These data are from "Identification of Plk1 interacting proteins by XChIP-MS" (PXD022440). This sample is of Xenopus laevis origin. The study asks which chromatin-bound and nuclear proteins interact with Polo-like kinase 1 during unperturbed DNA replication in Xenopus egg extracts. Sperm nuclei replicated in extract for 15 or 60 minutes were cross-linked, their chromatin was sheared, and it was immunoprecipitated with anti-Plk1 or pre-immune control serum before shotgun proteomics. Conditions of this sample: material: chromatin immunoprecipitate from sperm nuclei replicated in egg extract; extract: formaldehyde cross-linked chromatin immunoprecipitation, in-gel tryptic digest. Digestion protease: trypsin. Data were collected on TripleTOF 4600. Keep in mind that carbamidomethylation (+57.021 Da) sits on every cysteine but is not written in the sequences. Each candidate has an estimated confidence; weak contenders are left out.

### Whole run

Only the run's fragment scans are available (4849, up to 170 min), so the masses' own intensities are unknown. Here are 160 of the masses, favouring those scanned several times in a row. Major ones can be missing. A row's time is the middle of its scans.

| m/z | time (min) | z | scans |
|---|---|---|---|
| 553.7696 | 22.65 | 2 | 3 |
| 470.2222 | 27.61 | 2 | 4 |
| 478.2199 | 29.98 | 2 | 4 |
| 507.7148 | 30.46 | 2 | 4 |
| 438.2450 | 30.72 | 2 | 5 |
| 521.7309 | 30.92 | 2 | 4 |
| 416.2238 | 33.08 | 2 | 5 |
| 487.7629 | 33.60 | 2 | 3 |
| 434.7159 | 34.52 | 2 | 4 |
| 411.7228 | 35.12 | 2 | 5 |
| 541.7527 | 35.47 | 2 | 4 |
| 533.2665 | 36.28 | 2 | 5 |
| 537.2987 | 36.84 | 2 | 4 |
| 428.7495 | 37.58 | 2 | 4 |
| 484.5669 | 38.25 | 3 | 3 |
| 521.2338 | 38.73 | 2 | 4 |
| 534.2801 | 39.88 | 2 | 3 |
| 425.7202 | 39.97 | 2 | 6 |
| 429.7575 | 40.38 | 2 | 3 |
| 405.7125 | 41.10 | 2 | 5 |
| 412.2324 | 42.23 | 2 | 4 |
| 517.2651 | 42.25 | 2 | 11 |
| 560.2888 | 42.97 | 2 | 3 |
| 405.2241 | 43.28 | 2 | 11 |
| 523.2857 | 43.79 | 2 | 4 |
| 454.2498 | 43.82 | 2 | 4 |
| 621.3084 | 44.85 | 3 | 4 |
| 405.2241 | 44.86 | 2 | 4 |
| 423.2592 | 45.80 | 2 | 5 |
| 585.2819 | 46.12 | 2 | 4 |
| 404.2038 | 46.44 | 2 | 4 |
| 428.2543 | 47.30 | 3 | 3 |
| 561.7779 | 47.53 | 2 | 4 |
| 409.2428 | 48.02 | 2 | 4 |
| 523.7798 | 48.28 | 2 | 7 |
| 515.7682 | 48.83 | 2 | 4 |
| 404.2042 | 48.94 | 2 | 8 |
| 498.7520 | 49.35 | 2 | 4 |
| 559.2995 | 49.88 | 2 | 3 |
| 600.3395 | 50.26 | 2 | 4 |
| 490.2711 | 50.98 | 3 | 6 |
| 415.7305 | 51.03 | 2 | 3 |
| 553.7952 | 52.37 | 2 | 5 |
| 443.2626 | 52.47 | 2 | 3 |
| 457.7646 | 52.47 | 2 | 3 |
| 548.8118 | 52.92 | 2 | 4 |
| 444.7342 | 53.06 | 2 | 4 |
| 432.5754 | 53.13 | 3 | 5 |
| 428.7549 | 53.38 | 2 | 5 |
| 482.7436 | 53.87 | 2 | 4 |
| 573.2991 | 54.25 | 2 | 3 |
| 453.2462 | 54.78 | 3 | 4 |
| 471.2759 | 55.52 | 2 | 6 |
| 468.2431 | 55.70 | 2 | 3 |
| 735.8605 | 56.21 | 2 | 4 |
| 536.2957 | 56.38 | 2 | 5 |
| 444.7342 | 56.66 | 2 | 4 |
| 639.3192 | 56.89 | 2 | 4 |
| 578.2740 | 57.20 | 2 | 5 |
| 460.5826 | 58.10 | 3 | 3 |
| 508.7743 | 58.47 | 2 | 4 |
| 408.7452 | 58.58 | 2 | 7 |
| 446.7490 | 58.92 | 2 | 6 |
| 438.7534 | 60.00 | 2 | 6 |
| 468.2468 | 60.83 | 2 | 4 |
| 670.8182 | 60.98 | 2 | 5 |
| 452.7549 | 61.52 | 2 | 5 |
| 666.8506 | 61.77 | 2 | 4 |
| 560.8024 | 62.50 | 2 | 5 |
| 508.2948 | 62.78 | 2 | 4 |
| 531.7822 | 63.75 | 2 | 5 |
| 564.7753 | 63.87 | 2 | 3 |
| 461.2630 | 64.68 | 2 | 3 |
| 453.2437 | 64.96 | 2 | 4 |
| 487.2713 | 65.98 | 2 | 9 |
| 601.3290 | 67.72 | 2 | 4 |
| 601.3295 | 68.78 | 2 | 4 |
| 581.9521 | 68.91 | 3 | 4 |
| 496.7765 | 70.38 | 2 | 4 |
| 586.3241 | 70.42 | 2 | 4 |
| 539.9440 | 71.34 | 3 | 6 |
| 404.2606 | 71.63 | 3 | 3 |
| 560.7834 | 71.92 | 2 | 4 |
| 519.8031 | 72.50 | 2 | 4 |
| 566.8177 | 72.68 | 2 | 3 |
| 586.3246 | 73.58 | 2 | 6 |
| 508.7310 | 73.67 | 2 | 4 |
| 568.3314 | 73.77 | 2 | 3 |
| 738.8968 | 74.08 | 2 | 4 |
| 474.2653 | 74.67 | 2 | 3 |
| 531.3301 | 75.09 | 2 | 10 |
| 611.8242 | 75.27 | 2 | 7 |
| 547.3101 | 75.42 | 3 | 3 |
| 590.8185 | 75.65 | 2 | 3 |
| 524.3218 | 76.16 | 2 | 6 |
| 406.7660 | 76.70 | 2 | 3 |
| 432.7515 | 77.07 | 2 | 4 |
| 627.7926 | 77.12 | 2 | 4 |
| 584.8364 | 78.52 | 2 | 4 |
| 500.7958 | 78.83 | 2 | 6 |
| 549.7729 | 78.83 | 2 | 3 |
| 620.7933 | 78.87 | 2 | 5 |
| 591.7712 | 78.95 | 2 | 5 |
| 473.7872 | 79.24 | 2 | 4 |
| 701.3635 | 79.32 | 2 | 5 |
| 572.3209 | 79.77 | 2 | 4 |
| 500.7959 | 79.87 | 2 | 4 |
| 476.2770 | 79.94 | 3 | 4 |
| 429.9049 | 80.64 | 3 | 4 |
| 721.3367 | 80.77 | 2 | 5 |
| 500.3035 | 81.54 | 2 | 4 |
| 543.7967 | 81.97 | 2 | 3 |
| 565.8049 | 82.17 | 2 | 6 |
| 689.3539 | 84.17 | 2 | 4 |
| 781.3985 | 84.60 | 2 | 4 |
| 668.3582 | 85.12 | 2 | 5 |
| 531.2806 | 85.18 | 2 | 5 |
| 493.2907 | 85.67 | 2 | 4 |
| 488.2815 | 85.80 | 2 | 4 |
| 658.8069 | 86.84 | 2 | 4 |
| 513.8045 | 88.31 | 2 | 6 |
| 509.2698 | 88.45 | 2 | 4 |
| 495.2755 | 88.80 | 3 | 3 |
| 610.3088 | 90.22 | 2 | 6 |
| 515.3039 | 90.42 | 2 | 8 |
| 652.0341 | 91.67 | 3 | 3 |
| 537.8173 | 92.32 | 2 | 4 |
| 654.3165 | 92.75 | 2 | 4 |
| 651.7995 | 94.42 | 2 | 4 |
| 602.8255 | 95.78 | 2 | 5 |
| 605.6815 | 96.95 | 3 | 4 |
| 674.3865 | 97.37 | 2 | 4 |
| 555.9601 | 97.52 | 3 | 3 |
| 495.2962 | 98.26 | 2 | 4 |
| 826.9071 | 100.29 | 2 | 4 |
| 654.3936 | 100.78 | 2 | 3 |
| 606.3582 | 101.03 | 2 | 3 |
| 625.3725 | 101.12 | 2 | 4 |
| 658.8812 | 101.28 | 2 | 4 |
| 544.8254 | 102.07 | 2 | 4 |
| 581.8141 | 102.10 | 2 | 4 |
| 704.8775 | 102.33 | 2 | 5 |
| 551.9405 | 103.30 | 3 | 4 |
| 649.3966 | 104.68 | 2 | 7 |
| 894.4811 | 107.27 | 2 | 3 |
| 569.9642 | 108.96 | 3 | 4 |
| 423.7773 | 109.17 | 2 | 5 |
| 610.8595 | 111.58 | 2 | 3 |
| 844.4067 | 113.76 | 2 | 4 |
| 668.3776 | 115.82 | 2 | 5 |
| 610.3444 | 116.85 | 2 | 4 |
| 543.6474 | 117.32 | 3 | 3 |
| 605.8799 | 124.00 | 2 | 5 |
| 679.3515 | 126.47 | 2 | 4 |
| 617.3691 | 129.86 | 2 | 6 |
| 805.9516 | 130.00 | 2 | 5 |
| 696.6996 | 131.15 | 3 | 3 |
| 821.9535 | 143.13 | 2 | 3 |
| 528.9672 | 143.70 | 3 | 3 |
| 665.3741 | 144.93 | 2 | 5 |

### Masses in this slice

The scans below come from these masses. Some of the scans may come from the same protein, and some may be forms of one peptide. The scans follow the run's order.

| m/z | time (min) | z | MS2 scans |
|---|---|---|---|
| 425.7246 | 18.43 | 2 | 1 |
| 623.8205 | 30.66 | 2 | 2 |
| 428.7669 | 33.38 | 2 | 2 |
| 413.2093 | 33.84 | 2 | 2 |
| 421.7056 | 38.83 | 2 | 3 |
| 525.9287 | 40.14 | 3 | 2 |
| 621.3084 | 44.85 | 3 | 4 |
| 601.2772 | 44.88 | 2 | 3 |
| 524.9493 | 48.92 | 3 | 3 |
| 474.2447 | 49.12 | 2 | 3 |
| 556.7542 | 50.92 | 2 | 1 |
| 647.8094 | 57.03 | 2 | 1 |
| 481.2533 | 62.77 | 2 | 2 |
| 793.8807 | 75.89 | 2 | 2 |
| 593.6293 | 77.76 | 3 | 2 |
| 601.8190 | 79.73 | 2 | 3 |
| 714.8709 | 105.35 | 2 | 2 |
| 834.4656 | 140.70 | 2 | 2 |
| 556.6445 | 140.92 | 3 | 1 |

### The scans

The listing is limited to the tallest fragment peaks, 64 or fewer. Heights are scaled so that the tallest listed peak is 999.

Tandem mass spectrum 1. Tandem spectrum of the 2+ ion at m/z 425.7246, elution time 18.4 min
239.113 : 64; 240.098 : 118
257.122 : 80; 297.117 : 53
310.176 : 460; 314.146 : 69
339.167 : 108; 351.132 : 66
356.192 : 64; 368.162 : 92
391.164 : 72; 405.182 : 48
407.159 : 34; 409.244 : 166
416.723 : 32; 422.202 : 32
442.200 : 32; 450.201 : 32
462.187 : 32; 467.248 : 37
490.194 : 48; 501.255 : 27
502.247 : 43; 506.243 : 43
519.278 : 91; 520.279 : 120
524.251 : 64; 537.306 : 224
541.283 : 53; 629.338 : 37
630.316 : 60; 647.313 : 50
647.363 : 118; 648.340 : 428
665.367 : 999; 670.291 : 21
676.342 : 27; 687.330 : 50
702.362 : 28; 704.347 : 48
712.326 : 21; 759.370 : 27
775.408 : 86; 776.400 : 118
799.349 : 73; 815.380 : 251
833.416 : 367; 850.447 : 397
Matched peaks: {"y2": 310.18, "y3": 409.24, "y4": 537.31, "y5": 665.37, "b3": 314.15, "b4": 442.20, "b5": 541.28, "b6": 704.35, "y4-NH3": 520.28, "y5-NH3": 648.34, "y6-NH3": 776.40, "b3-NH3": 297.12, "b5-NH3": 524.25, "a6": 676.34, "p-H2O++": 416.72, "p": 850.45, "int(QQV)": 356.19}
Leading candidate: GQQQVYK
Confidence: high, 99%

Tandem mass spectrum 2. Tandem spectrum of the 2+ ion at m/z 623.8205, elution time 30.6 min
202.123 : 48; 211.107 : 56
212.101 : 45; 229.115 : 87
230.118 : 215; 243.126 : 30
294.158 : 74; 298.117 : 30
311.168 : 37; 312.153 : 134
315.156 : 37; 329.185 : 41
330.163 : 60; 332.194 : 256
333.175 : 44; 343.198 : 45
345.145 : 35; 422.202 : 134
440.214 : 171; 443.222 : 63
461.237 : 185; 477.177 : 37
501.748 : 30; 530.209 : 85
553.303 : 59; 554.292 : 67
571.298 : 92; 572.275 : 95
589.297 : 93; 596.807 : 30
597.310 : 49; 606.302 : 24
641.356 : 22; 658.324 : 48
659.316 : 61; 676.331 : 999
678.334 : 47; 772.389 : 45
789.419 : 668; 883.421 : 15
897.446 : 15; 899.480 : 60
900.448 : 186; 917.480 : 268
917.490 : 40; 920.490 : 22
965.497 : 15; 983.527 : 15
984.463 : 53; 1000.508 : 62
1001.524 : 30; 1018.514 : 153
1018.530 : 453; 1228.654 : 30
Matched peaks: {"y3": 332.19, "y4": 461.24, "y5": 589.30, "y6": 676.33, "y7": 789.42, "y8": 917.48, "y9": 1018.51, "b2": 229.12, "b3": 330.16, "b5": 571.30, "y4-H2O": 443.22, "y5-NH3": 572.28, "y6-H2O": 658.32, "y7-NH3": 772.39, "y8-NH3": 900.45, "y9-H2O": 1000.51, "b2-H2O": 211.11, "b3-H2O": 312.15, "b4-H2O": 440.21, "b5-H2O": 553.30, "b5-NH3": 554.29, "b8-H2O": 897.45, "int(VTQ)": 329.19, "int(TQL)": 343.20}
Leading candidate: EVTQLSQEGQK
Confidence: high, 99%

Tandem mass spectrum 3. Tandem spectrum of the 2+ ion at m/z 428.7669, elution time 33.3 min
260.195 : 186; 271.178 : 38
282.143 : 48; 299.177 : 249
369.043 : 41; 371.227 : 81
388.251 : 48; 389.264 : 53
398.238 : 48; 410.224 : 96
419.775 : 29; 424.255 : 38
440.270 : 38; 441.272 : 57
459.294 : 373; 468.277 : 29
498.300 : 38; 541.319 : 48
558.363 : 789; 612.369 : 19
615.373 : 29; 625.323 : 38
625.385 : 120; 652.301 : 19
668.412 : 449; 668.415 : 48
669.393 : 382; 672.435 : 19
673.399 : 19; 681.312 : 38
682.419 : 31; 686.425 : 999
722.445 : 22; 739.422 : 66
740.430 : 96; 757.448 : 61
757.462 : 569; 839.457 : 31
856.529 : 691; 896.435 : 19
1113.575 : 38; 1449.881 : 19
Matched peaks: {"y2": 260.20, "y3": 388.25, "y4": 459.29, "y5": 558.36, "y6": 686.43, "y7": 757.46, "b3": 299.18, "b4": 398.24, "y3-NH3": 371.23, "y6-NH3": 669.39, "y7-NH3": 740.43, "b3-NH3": 282.14, "a3": 271.18, "p": 856.53}
Leading candidate: VAQVAQIK
Confidence: high, 99%

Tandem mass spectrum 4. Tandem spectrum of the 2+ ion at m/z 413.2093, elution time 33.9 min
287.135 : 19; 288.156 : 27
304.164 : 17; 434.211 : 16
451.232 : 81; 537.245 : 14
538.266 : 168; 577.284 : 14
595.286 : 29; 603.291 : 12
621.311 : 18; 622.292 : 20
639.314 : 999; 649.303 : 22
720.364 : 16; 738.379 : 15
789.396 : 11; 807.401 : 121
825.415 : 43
Matched peaks: {"y2": 304.16, "y3": 451.23, "y4": 538.27, "y5": 639.31, "y6": 738.38, "b3": 288.16, "y2-NH3": 287.14, "y3-NH3": 434.21, "y5-H2O": 621.31, "y5-NH3": 622.29, "y6-H2O": 720.36, "p": 825.42}
Leading candidate: SVTSFER
Confidence: high, 99%

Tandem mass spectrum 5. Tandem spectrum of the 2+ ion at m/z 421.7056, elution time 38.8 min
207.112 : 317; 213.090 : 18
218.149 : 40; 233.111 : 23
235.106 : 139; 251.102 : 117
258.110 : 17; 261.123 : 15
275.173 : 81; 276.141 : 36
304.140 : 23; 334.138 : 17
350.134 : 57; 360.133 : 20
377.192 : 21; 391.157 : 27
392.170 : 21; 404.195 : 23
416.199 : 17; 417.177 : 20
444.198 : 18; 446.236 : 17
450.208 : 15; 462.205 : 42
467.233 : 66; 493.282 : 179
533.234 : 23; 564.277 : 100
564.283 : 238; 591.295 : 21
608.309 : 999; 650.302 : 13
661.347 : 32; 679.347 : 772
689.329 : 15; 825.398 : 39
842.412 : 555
Matched peaks: {"y2": 218.15, "y3": 275.17, "y5": 493.28, "y6": 608.31, "y7": 679.35, "b2": 235.11, "b3": 350.13, "y7-H2O": 661.35, "a2": 207.11, "p": 842.41, "int(ADA)": 258.11}
Leading candidate: YADAFGAK
Confidence: high, 99%

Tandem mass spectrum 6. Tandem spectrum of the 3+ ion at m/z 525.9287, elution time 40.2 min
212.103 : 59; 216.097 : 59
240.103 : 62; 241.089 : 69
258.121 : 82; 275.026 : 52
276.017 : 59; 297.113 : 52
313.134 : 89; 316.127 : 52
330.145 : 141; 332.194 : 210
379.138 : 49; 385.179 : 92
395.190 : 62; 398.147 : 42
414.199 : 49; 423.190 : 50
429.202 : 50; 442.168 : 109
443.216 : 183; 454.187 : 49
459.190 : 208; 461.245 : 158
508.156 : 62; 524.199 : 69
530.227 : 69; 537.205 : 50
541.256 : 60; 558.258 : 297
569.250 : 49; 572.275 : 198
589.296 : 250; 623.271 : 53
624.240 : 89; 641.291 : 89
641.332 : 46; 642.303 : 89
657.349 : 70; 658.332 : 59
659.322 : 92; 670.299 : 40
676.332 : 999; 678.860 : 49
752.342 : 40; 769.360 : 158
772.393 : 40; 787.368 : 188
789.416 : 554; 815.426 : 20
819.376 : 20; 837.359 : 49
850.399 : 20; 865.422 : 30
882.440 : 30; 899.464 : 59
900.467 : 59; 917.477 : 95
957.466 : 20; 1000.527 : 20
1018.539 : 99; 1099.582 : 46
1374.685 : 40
Relative to scan 2, this peptide measures about 329.14 Da heavier. The peaks in common include scan 2's y3, y4, y5, y6, y7 and y8. Moved by the same mass: that scan's b2 to 558.26 (b5 here).
Matched peaks: {"y3": 332.19, "y4": 461.25, "y5": 589.30, "y6": 676.33, "y7": 789.42, "y8": 917.48, "y9": 1018.54, "y12": 1374.69, "b3": 330.15, "b4": 459.19, "b5": 558.26, "b7": 787.37, "b8": 900.47, "y4-H2O": 443.22, "y5-NH3": 572.28, "y6-H2O": 658.33, "y7-NH3": 772.39, "y8-H2O": 899.46, "y9-H2O": 1000.53, "y10-H2O": 1099.58, "y12-H2O++": 678.86, "b4-NH3": 442.17, "b6-H2O": 641.29, "b7-H2O": 769.36, "b8-H2O": 882.44}
Leading candidate: SNQEVTQLSQEGQK
Confidence: high, 99%

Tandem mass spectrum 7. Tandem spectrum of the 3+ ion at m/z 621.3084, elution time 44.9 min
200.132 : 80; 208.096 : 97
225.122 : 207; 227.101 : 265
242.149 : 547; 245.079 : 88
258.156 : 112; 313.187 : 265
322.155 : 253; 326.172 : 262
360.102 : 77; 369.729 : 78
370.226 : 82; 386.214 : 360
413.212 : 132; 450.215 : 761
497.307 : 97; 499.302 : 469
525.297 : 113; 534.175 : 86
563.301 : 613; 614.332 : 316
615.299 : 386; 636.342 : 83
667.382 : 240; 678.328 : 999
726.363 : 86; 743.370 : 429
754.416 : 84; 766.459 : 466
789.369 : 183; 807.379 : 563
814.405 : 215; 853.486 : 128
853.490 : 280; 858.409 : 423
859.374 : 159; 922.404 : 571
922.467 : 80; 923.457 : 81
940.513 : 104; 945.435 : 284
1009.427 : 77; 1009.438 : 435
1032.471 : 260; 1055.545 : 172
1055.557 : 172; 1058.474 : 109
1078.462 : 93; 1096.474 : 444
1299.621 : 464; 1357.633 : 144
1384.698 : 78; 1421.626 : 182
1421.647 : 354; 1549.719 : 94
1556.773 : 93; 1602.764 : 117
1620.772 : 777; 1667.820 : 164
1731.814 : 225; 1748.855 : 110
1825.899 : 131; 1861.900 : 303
Matched peaks: {"y2": 322.16, "y3": 450.22, "y4": 563.30, "y5": 678.33, "y6": 807.38, "y7": 922.40, "y8": 1009.43, "y9": 1096.47, "y12": 1421.63, "y13": 1549.72, "y14": 1620.77, "y15": 1748.86, "b2": 242.15, "b3": 313.19, "b6": 667.38, "b7": 766.46, "b8": 853.49, "b9": 940.51, "b10": 1055.55, "b12": 1299.62, "y2-CH4SO": 258.16, "y3-CH4SO": 386.21, "y4-CH4SO": 499.30, "y5-CH4SO": 614.33, "y6-CH4SO": 743.37, "y6-H2O": 789.37, "y8-CH4SO": 945.44, "y9-CH4SO": 1032.47, "y9-H2O": 1078.46, "y12-CH4SO": 1357.63, "y14-CH4SO": 1556.77, "y14-H2O": 1602.76, "y15-NH3": 1731.81, "b2-NH3": 225.12, "p-H2O+++": 615.30, "p": 1861.90, "int(DE)": 245.08, "int(PEV)": 326.17}
Leading candidate: LQAKPEVSSDEDIQM(ox)R
Confidence: high, 99%

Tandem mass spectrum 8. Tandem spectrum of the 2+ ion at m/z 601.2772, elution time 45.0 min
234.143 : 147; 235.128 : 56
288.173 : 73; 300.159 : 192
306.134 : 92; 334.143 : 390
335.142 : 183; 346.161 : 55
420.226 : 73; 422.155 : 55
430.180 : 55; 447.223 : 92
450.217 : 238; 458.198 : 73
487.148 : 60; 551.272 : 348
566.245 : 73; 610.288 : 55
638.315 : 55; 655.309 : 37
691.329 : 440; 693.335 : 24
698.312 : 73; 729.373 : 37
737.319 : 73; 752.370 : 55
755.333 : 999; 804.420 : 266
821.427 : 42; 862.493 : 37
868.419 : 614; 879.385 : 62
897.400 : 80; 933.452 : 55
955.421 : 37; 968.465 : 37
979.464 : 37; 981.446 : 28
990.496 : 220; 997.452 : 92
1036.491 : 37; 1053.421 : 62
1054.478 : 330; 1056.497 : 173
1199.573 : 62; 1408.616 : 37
Matched peaks: {"y2": 234.14, "y4": 450.22, "y5": 551.27, "y6": 698.31, "y7": 755.33, "y8": 868.42, "y9": 997.45, "y10": 1054.48, "b3": 334.14, "b4": 447.22, "y3-NH3": 346.16, "y7-CH4SO": 691.33, "y7-H2O": 737.32, "y8-CH4SO": 804.42, "y9-H2O": 979.46, "int(GEL)": 300.16}
Leading candidate: FGELGM(ox)TSESK
Confidence: high, 99%

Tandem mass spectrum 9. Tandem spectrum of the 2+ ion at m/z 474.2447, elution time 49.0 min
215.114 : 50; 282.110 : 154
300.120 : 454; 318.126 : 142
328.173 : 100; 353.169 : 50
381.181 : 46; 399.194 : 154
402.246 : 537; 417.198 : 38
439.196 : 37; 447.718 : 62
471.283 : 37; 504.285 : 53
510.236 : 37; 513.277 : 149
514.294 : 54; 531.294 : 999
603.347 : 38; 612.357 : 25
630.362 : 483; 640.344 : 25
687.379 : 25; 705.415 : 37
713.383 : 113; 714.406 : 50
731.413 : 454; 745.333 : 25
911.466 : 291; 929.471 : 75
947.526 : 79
Matched peaks: {"y4": 402.25, "y5": 531.29, "y6": 630.36, "y7": 731.41, "b3": 318.13, "b4": 417.20, "y2-NH3": 215.11, "y5-H2O": 513.28, "y6-H2O": 612.36, "y7-H2O": 713.38, "b3-H2O": 300.12, "b4-H2O": 399.19}
Leading candidate: DTTVEGLGR
Confidence: high, 99%

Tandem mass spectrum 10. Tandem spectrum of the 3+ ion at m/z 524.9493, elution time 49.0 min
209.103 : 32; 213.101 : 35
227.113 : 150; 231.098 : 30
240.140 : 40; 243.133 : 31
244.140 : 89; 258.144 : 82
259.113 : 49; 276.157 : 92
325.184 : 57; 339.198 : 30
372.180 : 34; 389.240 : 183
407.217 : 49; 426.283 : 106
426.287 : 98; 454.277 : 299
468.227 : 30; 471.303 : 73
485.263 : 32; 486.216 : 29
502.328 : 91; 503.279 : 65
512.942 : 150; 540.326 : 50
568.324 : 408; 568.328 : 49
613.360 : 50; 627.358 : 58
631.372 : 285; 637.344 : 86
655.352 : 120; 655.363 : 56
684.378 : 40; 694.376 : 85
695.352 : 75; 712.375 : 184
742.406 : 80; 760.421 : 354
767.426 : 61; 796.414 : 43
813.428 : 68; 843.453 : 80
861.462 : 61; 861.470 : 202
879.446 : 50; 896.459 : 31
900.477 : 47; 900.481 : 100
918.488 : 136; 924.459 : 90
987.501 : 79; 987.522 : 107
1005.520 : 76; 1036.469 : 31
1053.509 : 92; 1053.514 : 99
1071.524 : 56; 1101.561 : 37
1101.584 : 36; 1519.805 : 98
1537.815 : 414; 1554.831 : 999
Matched peaks: {"y2": 276.16, "y3": 389.24, "y4": 502.33, "y5": 631.37, "y6": 760.42, "y7": 861.46, "y8": 918.49, "y9": 1005.52, "b2": 244.14, "b4": 454.28, "b5": 568.32, "b6": 655.35, "b7": 712.38, "b8": 813.43, "b8++": 407.22, "b10": 1071.52, "y2-H2O": 258.14, "y5-H2O": 613.36, "y6-H2O": 742.41, "y7-H2O": 843.45, "y8-H2O": 900.48, "y9-H2O": 987.50, "y10-H2O": 1101.56, "b2-NH3": 227.11, "b6-H2O": 637.34, "b7-H2O": 694.38, "b7-NH3": 695.35, "b8-NH3": 796.41, "b9-H2O": 924.46, "b10-H2O": 1053.51, "a4": 426.29, "a5": 540.33, "a6": 627.36, "a7": 684.38, "int(TE)": 231.10, "int(EEI)": 372.18, "int(EEIL)": 485.26}
Leading candidate: SRPINSGTEEILEK
Confidence: high, 99%

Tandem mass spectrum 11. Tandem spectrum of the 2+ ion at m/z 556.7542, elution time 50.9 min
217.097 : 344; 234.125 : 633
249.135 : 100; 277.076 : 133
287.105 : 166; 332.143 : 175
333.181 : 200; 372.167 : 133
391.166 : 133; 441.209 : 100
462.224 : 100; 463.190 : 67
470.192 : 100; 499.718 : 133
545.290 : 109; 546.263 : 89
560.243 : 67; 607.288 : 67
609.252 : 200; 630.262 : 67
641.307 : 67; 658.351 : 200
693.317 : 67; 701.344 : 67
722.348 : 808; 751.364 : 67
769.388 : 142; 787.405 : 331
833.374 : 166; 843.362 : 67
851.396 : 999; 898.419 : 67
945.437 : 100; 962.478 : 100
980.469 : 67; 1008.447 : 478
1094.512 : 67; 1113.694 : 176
Matched peaks: {"y3": 333.18, "y4": 462.22, "y6": 722.35, "y7": 851.40, "b3": 391.17, "y6-CH4SO": 658.35, "y7-H2O": 833.37, "a2": 234.13}
Leading candidate: NFELM(ox)EGEK
Confidence: high, 99%

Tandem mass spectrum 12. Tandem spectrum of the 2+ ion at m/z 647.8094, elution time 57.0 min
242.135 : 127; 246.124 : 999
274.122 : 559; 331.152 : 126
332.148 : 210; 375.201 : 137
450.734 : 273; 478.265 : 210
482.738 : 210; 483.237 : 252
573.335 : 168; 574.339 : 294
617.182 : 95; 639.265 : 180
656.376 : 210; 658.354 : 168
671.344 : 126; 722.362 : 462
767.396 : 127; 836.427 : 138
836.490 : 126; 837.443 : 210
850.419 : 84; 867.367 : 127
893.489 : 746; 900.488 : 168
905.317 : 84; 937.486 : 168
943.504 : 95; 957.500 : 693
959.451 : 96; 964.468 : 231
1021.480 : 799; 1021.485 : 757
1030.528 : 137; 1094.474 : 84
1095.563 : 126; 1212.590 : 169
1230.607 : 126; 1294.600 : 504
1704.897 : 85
Matched peaks: {"y5": 573.34, "y8": 964.47, "y8++": 482.74, "y9": 1021.48, "b2": 274.12, "y6-CH4SO": 656.38, "y8-CH4SO++": 450.73, "a2": 246.12, "p": 1294.60, "y8++ M+1": 483.24}
Leading candidate: CLGPM(ox)M(ox)AEVVR
Confidence: fairly high, 90%

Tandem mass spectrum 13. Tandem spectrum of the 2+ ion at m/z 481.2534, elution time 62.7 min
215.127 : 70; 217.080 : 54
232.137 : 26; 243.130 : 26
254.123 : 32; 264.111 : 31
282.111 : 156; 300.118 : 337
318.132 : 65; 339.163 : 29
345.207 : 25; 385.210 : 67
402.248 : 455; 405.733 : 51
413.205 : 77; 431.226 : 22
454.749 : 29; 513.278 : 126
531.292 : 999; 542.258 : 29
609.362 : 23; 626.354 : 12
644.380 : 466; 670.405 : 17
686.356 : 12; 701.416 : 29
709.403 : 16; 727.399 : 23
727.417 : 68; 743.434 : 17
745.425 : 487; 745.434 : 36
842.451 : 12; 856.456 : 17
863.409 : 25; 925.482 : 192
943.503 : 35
Matched peaks: {"y2": 232.14, "y4": 402.25, "y5": 531.29, "y6": 644.38, "y7": 745.43, "b2": 217.08, "b3": 318.13, "y5-H2O": 513.28, "y7-H2O": 727.42, "b3-H2O": 300.12, "b4-H2O": 413.21, "b5-H2O": 542.26}
Leading candidate: DTTIEGLGR
Confidence: high, 99%

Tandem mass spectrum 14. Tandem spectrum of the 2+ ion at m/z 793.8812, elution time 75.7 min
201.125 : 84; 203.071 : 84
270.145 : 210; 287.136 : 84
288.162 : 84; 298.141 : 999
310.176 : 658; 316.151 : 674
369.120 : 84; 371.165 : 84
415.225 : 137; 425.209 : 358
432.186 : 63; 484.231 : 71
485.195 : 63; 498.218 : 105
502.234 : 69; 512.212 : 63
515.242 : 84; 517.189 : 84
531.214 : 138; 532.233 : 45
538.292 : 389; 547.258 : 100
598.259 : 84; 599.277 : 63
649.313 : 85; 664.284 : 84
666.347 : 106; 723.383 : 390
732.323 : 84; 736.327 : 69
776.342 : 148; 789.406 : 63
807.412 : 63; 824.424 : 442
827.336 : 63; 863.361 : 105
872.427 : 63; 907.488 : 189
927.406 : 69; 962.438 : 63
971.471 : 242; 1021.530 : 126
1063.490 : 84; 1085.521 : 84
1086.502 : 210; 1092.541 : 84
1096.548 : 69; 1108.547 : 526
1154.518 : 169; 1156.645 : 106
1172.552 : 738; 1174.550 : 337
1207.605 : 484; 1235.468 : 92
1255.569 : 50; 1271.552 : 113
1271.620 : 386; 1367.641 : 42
Matched peaks: {"y2": 310.18, "y3": 425.21, "y4": 538.29, "y5": 666.35, "y6": 723.38, "y7": 824.42, "y8": 971.47, "y9": 1085.52, "y10": 1172.55, "y11": 1271.62, "b2": 203.07, "b3": 316.15, "b4": 415.23, "y5-NH3": 649.31, "y7-NH3": 807.41, "y10-H2O": 1154.52, "y11-CH4SO": 1207.61, "y12-NH3": 1367.64, "b3-H2O": 298.14, "b5-H2O": 484.23, "b6-NH3": 599.28, "a3": 288.16, "int(TGQ)": 287.14}
Leading candidate: DSIVSNM(ox)TGQLDYK
Confidence: high, 99%

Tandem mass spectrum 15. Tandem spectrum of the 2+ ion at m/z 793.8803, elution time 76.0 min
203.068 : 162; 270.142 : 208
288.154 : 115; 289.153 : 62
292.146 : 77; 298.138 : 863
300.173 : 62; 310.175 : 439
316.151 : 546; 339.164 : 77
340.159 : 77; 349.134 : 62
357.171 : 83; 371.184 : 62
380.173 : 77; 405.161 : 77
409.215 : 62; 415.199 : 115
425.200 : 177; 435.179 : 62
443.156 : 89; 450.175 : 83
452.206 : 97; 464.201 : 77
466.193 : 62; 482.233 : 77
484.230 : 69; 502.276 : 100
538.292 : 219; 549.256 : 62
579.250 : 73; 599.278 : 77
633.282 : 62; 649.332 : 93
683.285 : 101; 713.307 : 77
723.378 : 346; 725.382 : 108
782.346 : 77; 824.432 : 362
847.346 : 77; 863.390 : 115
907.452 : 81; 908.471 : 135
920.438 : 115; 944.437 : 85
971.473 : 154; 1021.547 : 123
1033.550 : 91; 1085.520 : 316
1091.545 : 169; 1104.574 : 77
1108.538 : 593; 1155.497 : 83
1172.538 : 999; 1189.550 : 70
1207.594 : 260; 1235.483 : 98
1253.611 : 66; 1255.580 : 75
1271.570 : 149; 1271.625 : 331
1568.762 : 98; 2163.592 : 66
The same precursor as scan 14 and at about the same time. The peaks in common include that scan's y2, y3, y4, y6, y7, y8, y9 and y10.
Matched peaks: {"y2": 310.18, "y3": 425.20, "y4": 538.29, "y6": 723.38, "y7": 824.43, "y8": 971.47, "y9": 1085.52, "y10": 1172.54, "y11": 1271.57, "b2": 203.07, "b3": 316.15, "y5-NH3": 649.33, "y8-CH4SO": 907.45, "y10-CH4SO": 1108.54, "y10-NH3": 1155.50, "y11-CH4SO": 1207.59, "y11-H2O": 1253.61, "b3-H2O": 298.14, "b6-NH3": 599.28, "b8-NH3": 847.35, "a3": 288.15}
Leading candidate: DSIVSNM(ox)TGQLDYK
Confidence: high, 99%

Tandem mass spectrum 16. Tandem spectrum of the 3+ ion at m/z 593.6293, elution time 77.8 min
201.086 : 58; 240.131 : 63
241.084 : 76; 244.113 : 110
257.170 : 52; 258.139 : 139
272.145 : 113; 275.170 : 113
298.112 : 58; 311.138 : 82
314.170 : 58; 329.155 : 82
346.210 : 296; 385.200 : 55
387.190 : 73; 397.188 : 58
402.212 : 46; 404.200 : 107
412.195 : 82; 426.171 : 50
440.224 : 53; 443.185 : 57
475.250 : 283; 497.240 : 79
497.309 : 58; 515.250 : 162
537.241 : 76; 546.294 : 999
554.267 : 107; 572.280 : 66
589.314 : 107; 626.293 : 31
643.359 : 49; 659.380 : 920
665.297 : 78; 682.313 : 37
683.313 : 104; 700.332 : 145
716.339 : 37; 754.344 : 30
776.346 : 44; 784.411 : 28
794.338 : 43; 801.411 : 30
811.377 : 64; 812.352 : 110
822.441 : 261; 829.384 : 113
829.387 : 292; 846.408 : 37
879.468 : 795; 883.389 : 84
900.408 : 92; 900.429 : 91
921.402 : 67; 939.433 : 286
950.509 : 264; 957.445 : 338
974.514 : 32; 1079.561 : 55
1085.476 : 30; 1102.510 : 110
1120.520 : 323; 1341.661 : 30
Matched peaks: {"y2": 275.17, "y3": 346.21, "y4": 475.25, "y5": 546.29, "y6": 659.38, "y7": 822.44, "y8": 879.47, "y8++": 440.22, "y9": 950.51, "y10": 1079.56, "y14++": 754.34, "b4": 387.19, "b5": 515.25, "b6": 572.28, "b7": 700.33, "b8": 829.38, "b9": 900.41, "b10": 957.45, "b11": 1120.52, "b5-H2O": 497.24, "b6-H2O": 554.27, "b7-H2O": 682.31, "b7-NH3": 683.31, "b8-H2O": 811.38, "b8-NH3": 812.35, "b9-NH3": 883.39, "b10-H2O": 939.43, "b11-H2O": 1102.51}
Leading candidate: TGLDQGQEAGYLAEAQK
Confidence: high, 99%

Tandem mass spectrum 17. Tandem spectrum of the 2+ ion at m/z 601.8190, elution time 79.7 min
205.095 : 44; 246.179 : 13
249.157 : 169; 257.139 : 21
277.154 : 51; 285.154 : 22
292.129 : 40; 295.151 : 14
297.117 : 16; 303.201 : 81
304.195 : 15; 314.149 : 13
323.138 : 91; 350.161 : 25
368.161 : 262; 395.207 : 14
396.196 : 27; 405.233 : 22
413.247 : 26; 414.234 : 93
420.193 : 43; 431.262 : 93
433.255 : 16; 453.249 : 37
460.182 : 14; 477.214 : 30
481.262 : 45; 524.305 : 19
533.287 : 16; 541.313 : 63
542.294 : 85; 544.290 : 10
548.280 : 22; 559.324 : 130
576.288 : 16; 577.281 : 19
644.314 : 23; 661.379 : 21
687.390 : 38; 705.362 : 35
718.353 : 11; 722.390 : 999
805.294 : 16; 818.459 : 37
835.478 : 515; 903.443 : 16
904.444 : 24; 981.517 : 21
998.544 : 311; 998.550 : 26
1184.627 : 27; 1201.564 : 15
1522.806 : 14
Matched peaks: {"y2": 246.18, "y3": 303.20, "y4": 431.26, "y5": 559.32, "y6": 722.39, "y7": 835.48, "y8": 998.54, "b2": 205.10, "b3": 368.16, "b5": 644.31, "y4-NH3": 414.23, "y5-NH3": 542.29, "y6-NH3": 705.36, "y7-NH3": 818.46, "y8-NH3": 981.52, "int(YI)": 277.15, "int(YQ)": 292.13, "int(QQG)": 314.15, "int(YQQ)": 420.19, "int(YQQG)": 477.21}
Leading candidate: GFYIYQQGVK
Confidence: high, 99%

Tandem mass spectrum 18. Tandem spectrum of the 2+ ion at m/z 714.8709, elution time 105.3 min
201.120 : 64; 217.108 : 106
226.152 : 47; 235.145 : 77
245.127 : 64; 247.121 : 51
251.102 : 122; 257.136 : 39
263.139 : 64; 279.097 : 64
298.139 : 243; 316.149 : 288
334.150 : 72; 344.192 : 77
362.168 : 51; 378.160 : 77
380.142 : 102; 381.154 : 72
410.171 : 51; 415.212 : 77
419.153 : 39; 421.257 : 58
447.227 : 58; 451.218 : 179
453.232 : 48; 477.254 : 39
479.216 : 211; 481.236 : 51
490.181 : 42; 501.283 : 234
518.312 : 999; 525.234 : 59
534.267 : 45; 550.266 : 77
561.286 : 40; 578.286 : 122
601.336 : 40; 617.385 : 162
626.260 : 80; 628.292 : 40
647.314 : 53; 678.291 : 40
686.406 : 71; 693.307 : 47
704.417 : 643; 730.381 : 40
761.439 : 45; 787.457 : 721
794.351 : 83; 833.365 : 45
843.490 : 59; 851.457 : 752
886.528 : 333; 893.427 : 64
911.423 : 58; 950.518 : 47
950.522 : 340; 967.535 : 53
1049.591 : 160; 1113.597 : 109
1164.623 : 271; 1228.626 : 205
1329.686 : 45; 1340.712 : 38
Matched peaks: {"y3": 421.26, "y4": 518.31, "y5": 617.39, "y6": 704.42, "y7": 851.46, "y8": 950.52, "y9": 1113.60, "y10": 1228.63, "b2": 201.12, "b3": 316.15, "b4": 479.22, "b5": 578.29, "b8": 911.42, "y4-NH3": 501.28, "y6-H2O": 686.41, "y6-NH3++": 344.19, "y9-CH4SO": 1049.59, "b3-H2O": 298.14, "b7-H2O": 794.35, "b8-H2O": 893.43, "a4": 451.22, "int(YV-CO)": 235.15, "int(DY-CO)": 251.10, "int(YV)": 263.14, "int(DY)": 279.10}
Leading candidate: VTDYVM(ox)SVPFVR
Confidence: high, 99%

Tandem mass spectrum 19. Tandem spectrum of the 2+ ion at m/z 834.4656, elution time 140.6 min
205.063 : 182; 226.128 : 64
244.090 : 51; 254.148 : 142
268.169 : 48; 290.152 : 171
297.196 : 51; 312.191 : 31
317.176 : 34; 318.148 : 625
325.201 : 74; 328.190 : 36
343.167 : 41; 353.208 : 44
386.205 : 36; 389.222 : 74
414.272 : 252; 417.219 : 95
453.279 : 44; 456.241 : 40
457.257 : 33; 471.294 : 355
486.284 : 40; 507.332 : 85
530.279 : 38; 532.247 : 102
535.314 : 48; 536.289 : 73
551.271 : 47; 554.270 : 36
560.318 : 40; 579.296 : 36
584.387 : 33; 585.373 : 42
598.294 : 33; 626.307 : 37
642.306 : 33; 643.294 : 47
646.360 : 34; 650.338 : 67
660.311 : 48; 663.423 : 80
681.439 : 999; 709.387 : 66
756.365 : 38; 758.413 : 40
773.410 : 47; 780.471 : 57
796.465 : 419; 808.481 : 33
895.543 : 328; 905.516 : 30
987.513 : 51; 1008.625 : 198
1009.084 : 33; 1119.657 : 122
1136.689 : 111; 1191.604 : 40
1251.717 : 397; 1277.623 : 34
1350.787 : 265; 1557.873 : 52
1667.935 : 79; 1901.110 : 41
Matched peaks: {"y4": 414.27, "y5": 471.29, "y6": 584.39, "y7": 681.44, "y8": 796.47, "y9": 895.54, "y10": 1008.63, "y11": 1136.69, "y12": 1251.72, "y13": 1350.79, "b2": 205.06, "b3": 318.15, "b4": 417.22, "b5": 532.25, "b6": 660.31, "b7": 773.41, "b9": 987.51, "y11-NH3": 1119.66, "y11-NH3++": 560.32, "b6-H2O": 642.31, "b6-NH3": 643.29, "b7-NH3": 756.37, "a3": 290.15, "p": 1667.94, "int(PLG)": 268.17, "int(LVD)": 328.19, "int(VDQ)": 343.17}
Leading candidate: M(ox)GLVDQLVDPLGPGLK
Confidence: high, 99%

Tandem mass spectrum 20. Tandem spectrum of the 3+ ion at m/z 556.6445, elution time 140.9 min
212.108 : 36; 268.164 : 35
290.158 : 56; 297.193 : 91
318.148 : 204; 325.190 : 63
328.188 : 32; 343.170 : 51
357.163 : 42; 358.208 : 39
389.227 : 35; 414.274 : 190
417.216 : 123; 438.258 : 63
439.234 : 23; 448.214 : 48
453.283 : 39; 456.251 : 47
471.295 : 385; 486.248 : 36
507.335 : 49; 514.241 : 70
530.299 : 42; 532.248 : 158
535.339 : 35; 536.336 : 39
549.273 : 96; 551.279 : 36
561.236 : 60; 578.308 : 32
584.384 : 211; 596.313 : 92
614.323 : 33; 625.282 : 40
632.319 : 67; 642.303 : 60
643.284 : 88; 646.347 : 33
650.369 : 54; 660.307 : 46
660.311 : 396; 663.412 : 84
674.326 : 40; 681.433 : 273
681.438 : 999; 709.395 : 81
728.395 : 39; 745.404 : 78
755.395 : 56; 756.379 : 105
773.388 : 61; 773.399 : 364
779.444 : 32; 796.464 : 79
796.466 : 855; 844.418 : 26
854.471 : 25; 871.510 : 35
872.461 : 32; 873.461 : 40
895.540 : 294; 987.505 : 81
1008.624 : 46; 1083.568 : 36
The same neutral mass as scan 19, at another charge and at about the same time. The peaks in common include scan 19's b6, y4, y5, y6, y7, y8, y9 and y10.
Matched peaks: {"y4": 414.27, "y5": 471.30, "y6": 584.38, "y7": 681.43, "y8": 796.46, "y9": 895.54, "y10": 1008.62, "b3": 318.15, "b4": 417.22, "b5": 532.25, "b6": 660.31, "b7": 773.39, "b8": 872.46, "y8-NH3": 779.44, "b5-H2O": 514.24, "b6-H2O": 642.30, "b6-NH3": 643.28, "b7-CH4SO": 709.40, "a3": 290.16, "a4": 389.23, "int(LGPG)": 325.19, "int(LVD)": 328.19, "int(LVDQ)": 456.25}
Leading candidate: M(ox)GLVDQLVDPLGPGLK
Confidence: high, 99%

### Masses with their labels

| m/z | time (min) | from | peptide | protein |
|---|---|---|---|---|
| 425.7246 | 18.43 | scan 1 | GQQQVYK | hadha.S |
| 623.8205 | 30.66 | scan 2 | EVTQLSQEGQK | hadha.S |
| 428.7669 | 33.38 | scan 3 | VAQVAQIK | erlin2-a (or a close relative) |
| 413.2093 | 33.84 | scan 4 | SVTSFER | hadha.S |
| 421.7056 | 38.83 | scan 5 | YADAFGAK | hadha.S |
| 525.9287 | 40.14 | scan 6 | SNQEVTQLSQEGQK | hadha.S |
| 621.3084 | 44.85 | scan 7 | LQAKPEVSSDEDIQM(ox)R | hadha.S |
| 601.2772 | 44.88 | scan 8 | FGELGM(ox)TSESK | hadha.S |
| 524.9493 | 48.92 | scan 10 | SRPINSGTEEILEK | hadha.S |
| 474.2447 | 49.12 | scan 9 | DTTVEGLGR | a variant or close relative of hadha.S |
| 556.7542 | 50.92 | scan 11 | NFELM(ox)EGEK | erlin2-a |
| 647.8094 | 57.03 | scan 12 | CLGPM(ox)M(ox)AEVVR | hadha.S |
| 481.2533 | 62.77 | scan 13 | DTTIEGLGR | hadha.S |
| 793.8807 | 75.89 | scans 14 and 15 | DSIVSNM(ox)TGQLDYK | a variant or close relative of hadha.S |
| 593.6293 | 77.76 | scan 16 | TGLDQGQEAGYLAEAQK | hadha.S |
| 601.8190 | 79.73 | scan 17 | GFYIYQQGVK | hadha.S |
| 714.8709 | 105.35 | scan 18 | VTDYVM(ox)SVPFVR | hadha.S |
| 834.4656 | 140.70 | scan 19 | M(ox)GLVDQLVDPLGPGLK | hadha.S |
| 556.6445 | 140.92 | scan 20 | M(ox)GLVDQLVDPLGPGLK | hadha.S |

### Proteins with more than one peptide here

- Scans 1, 2, 4, 5, 6, 7, 8, 9, 10, 12, 13, 14, 15, 16, 17, 18, 19 and 20: 16 peptides of Trifunctional enzyme subunit alpha, mitochondrial (hadha.S, Q6GPS9) or of its close relatives.
- Scans 3 and 11: 2 peptides of Erlin-2-A (erlin2-a, Q5XH03). These scans cover residues 182-190 and 221-228 of its 335 residues. 1 of the peptides could also come from a close relative.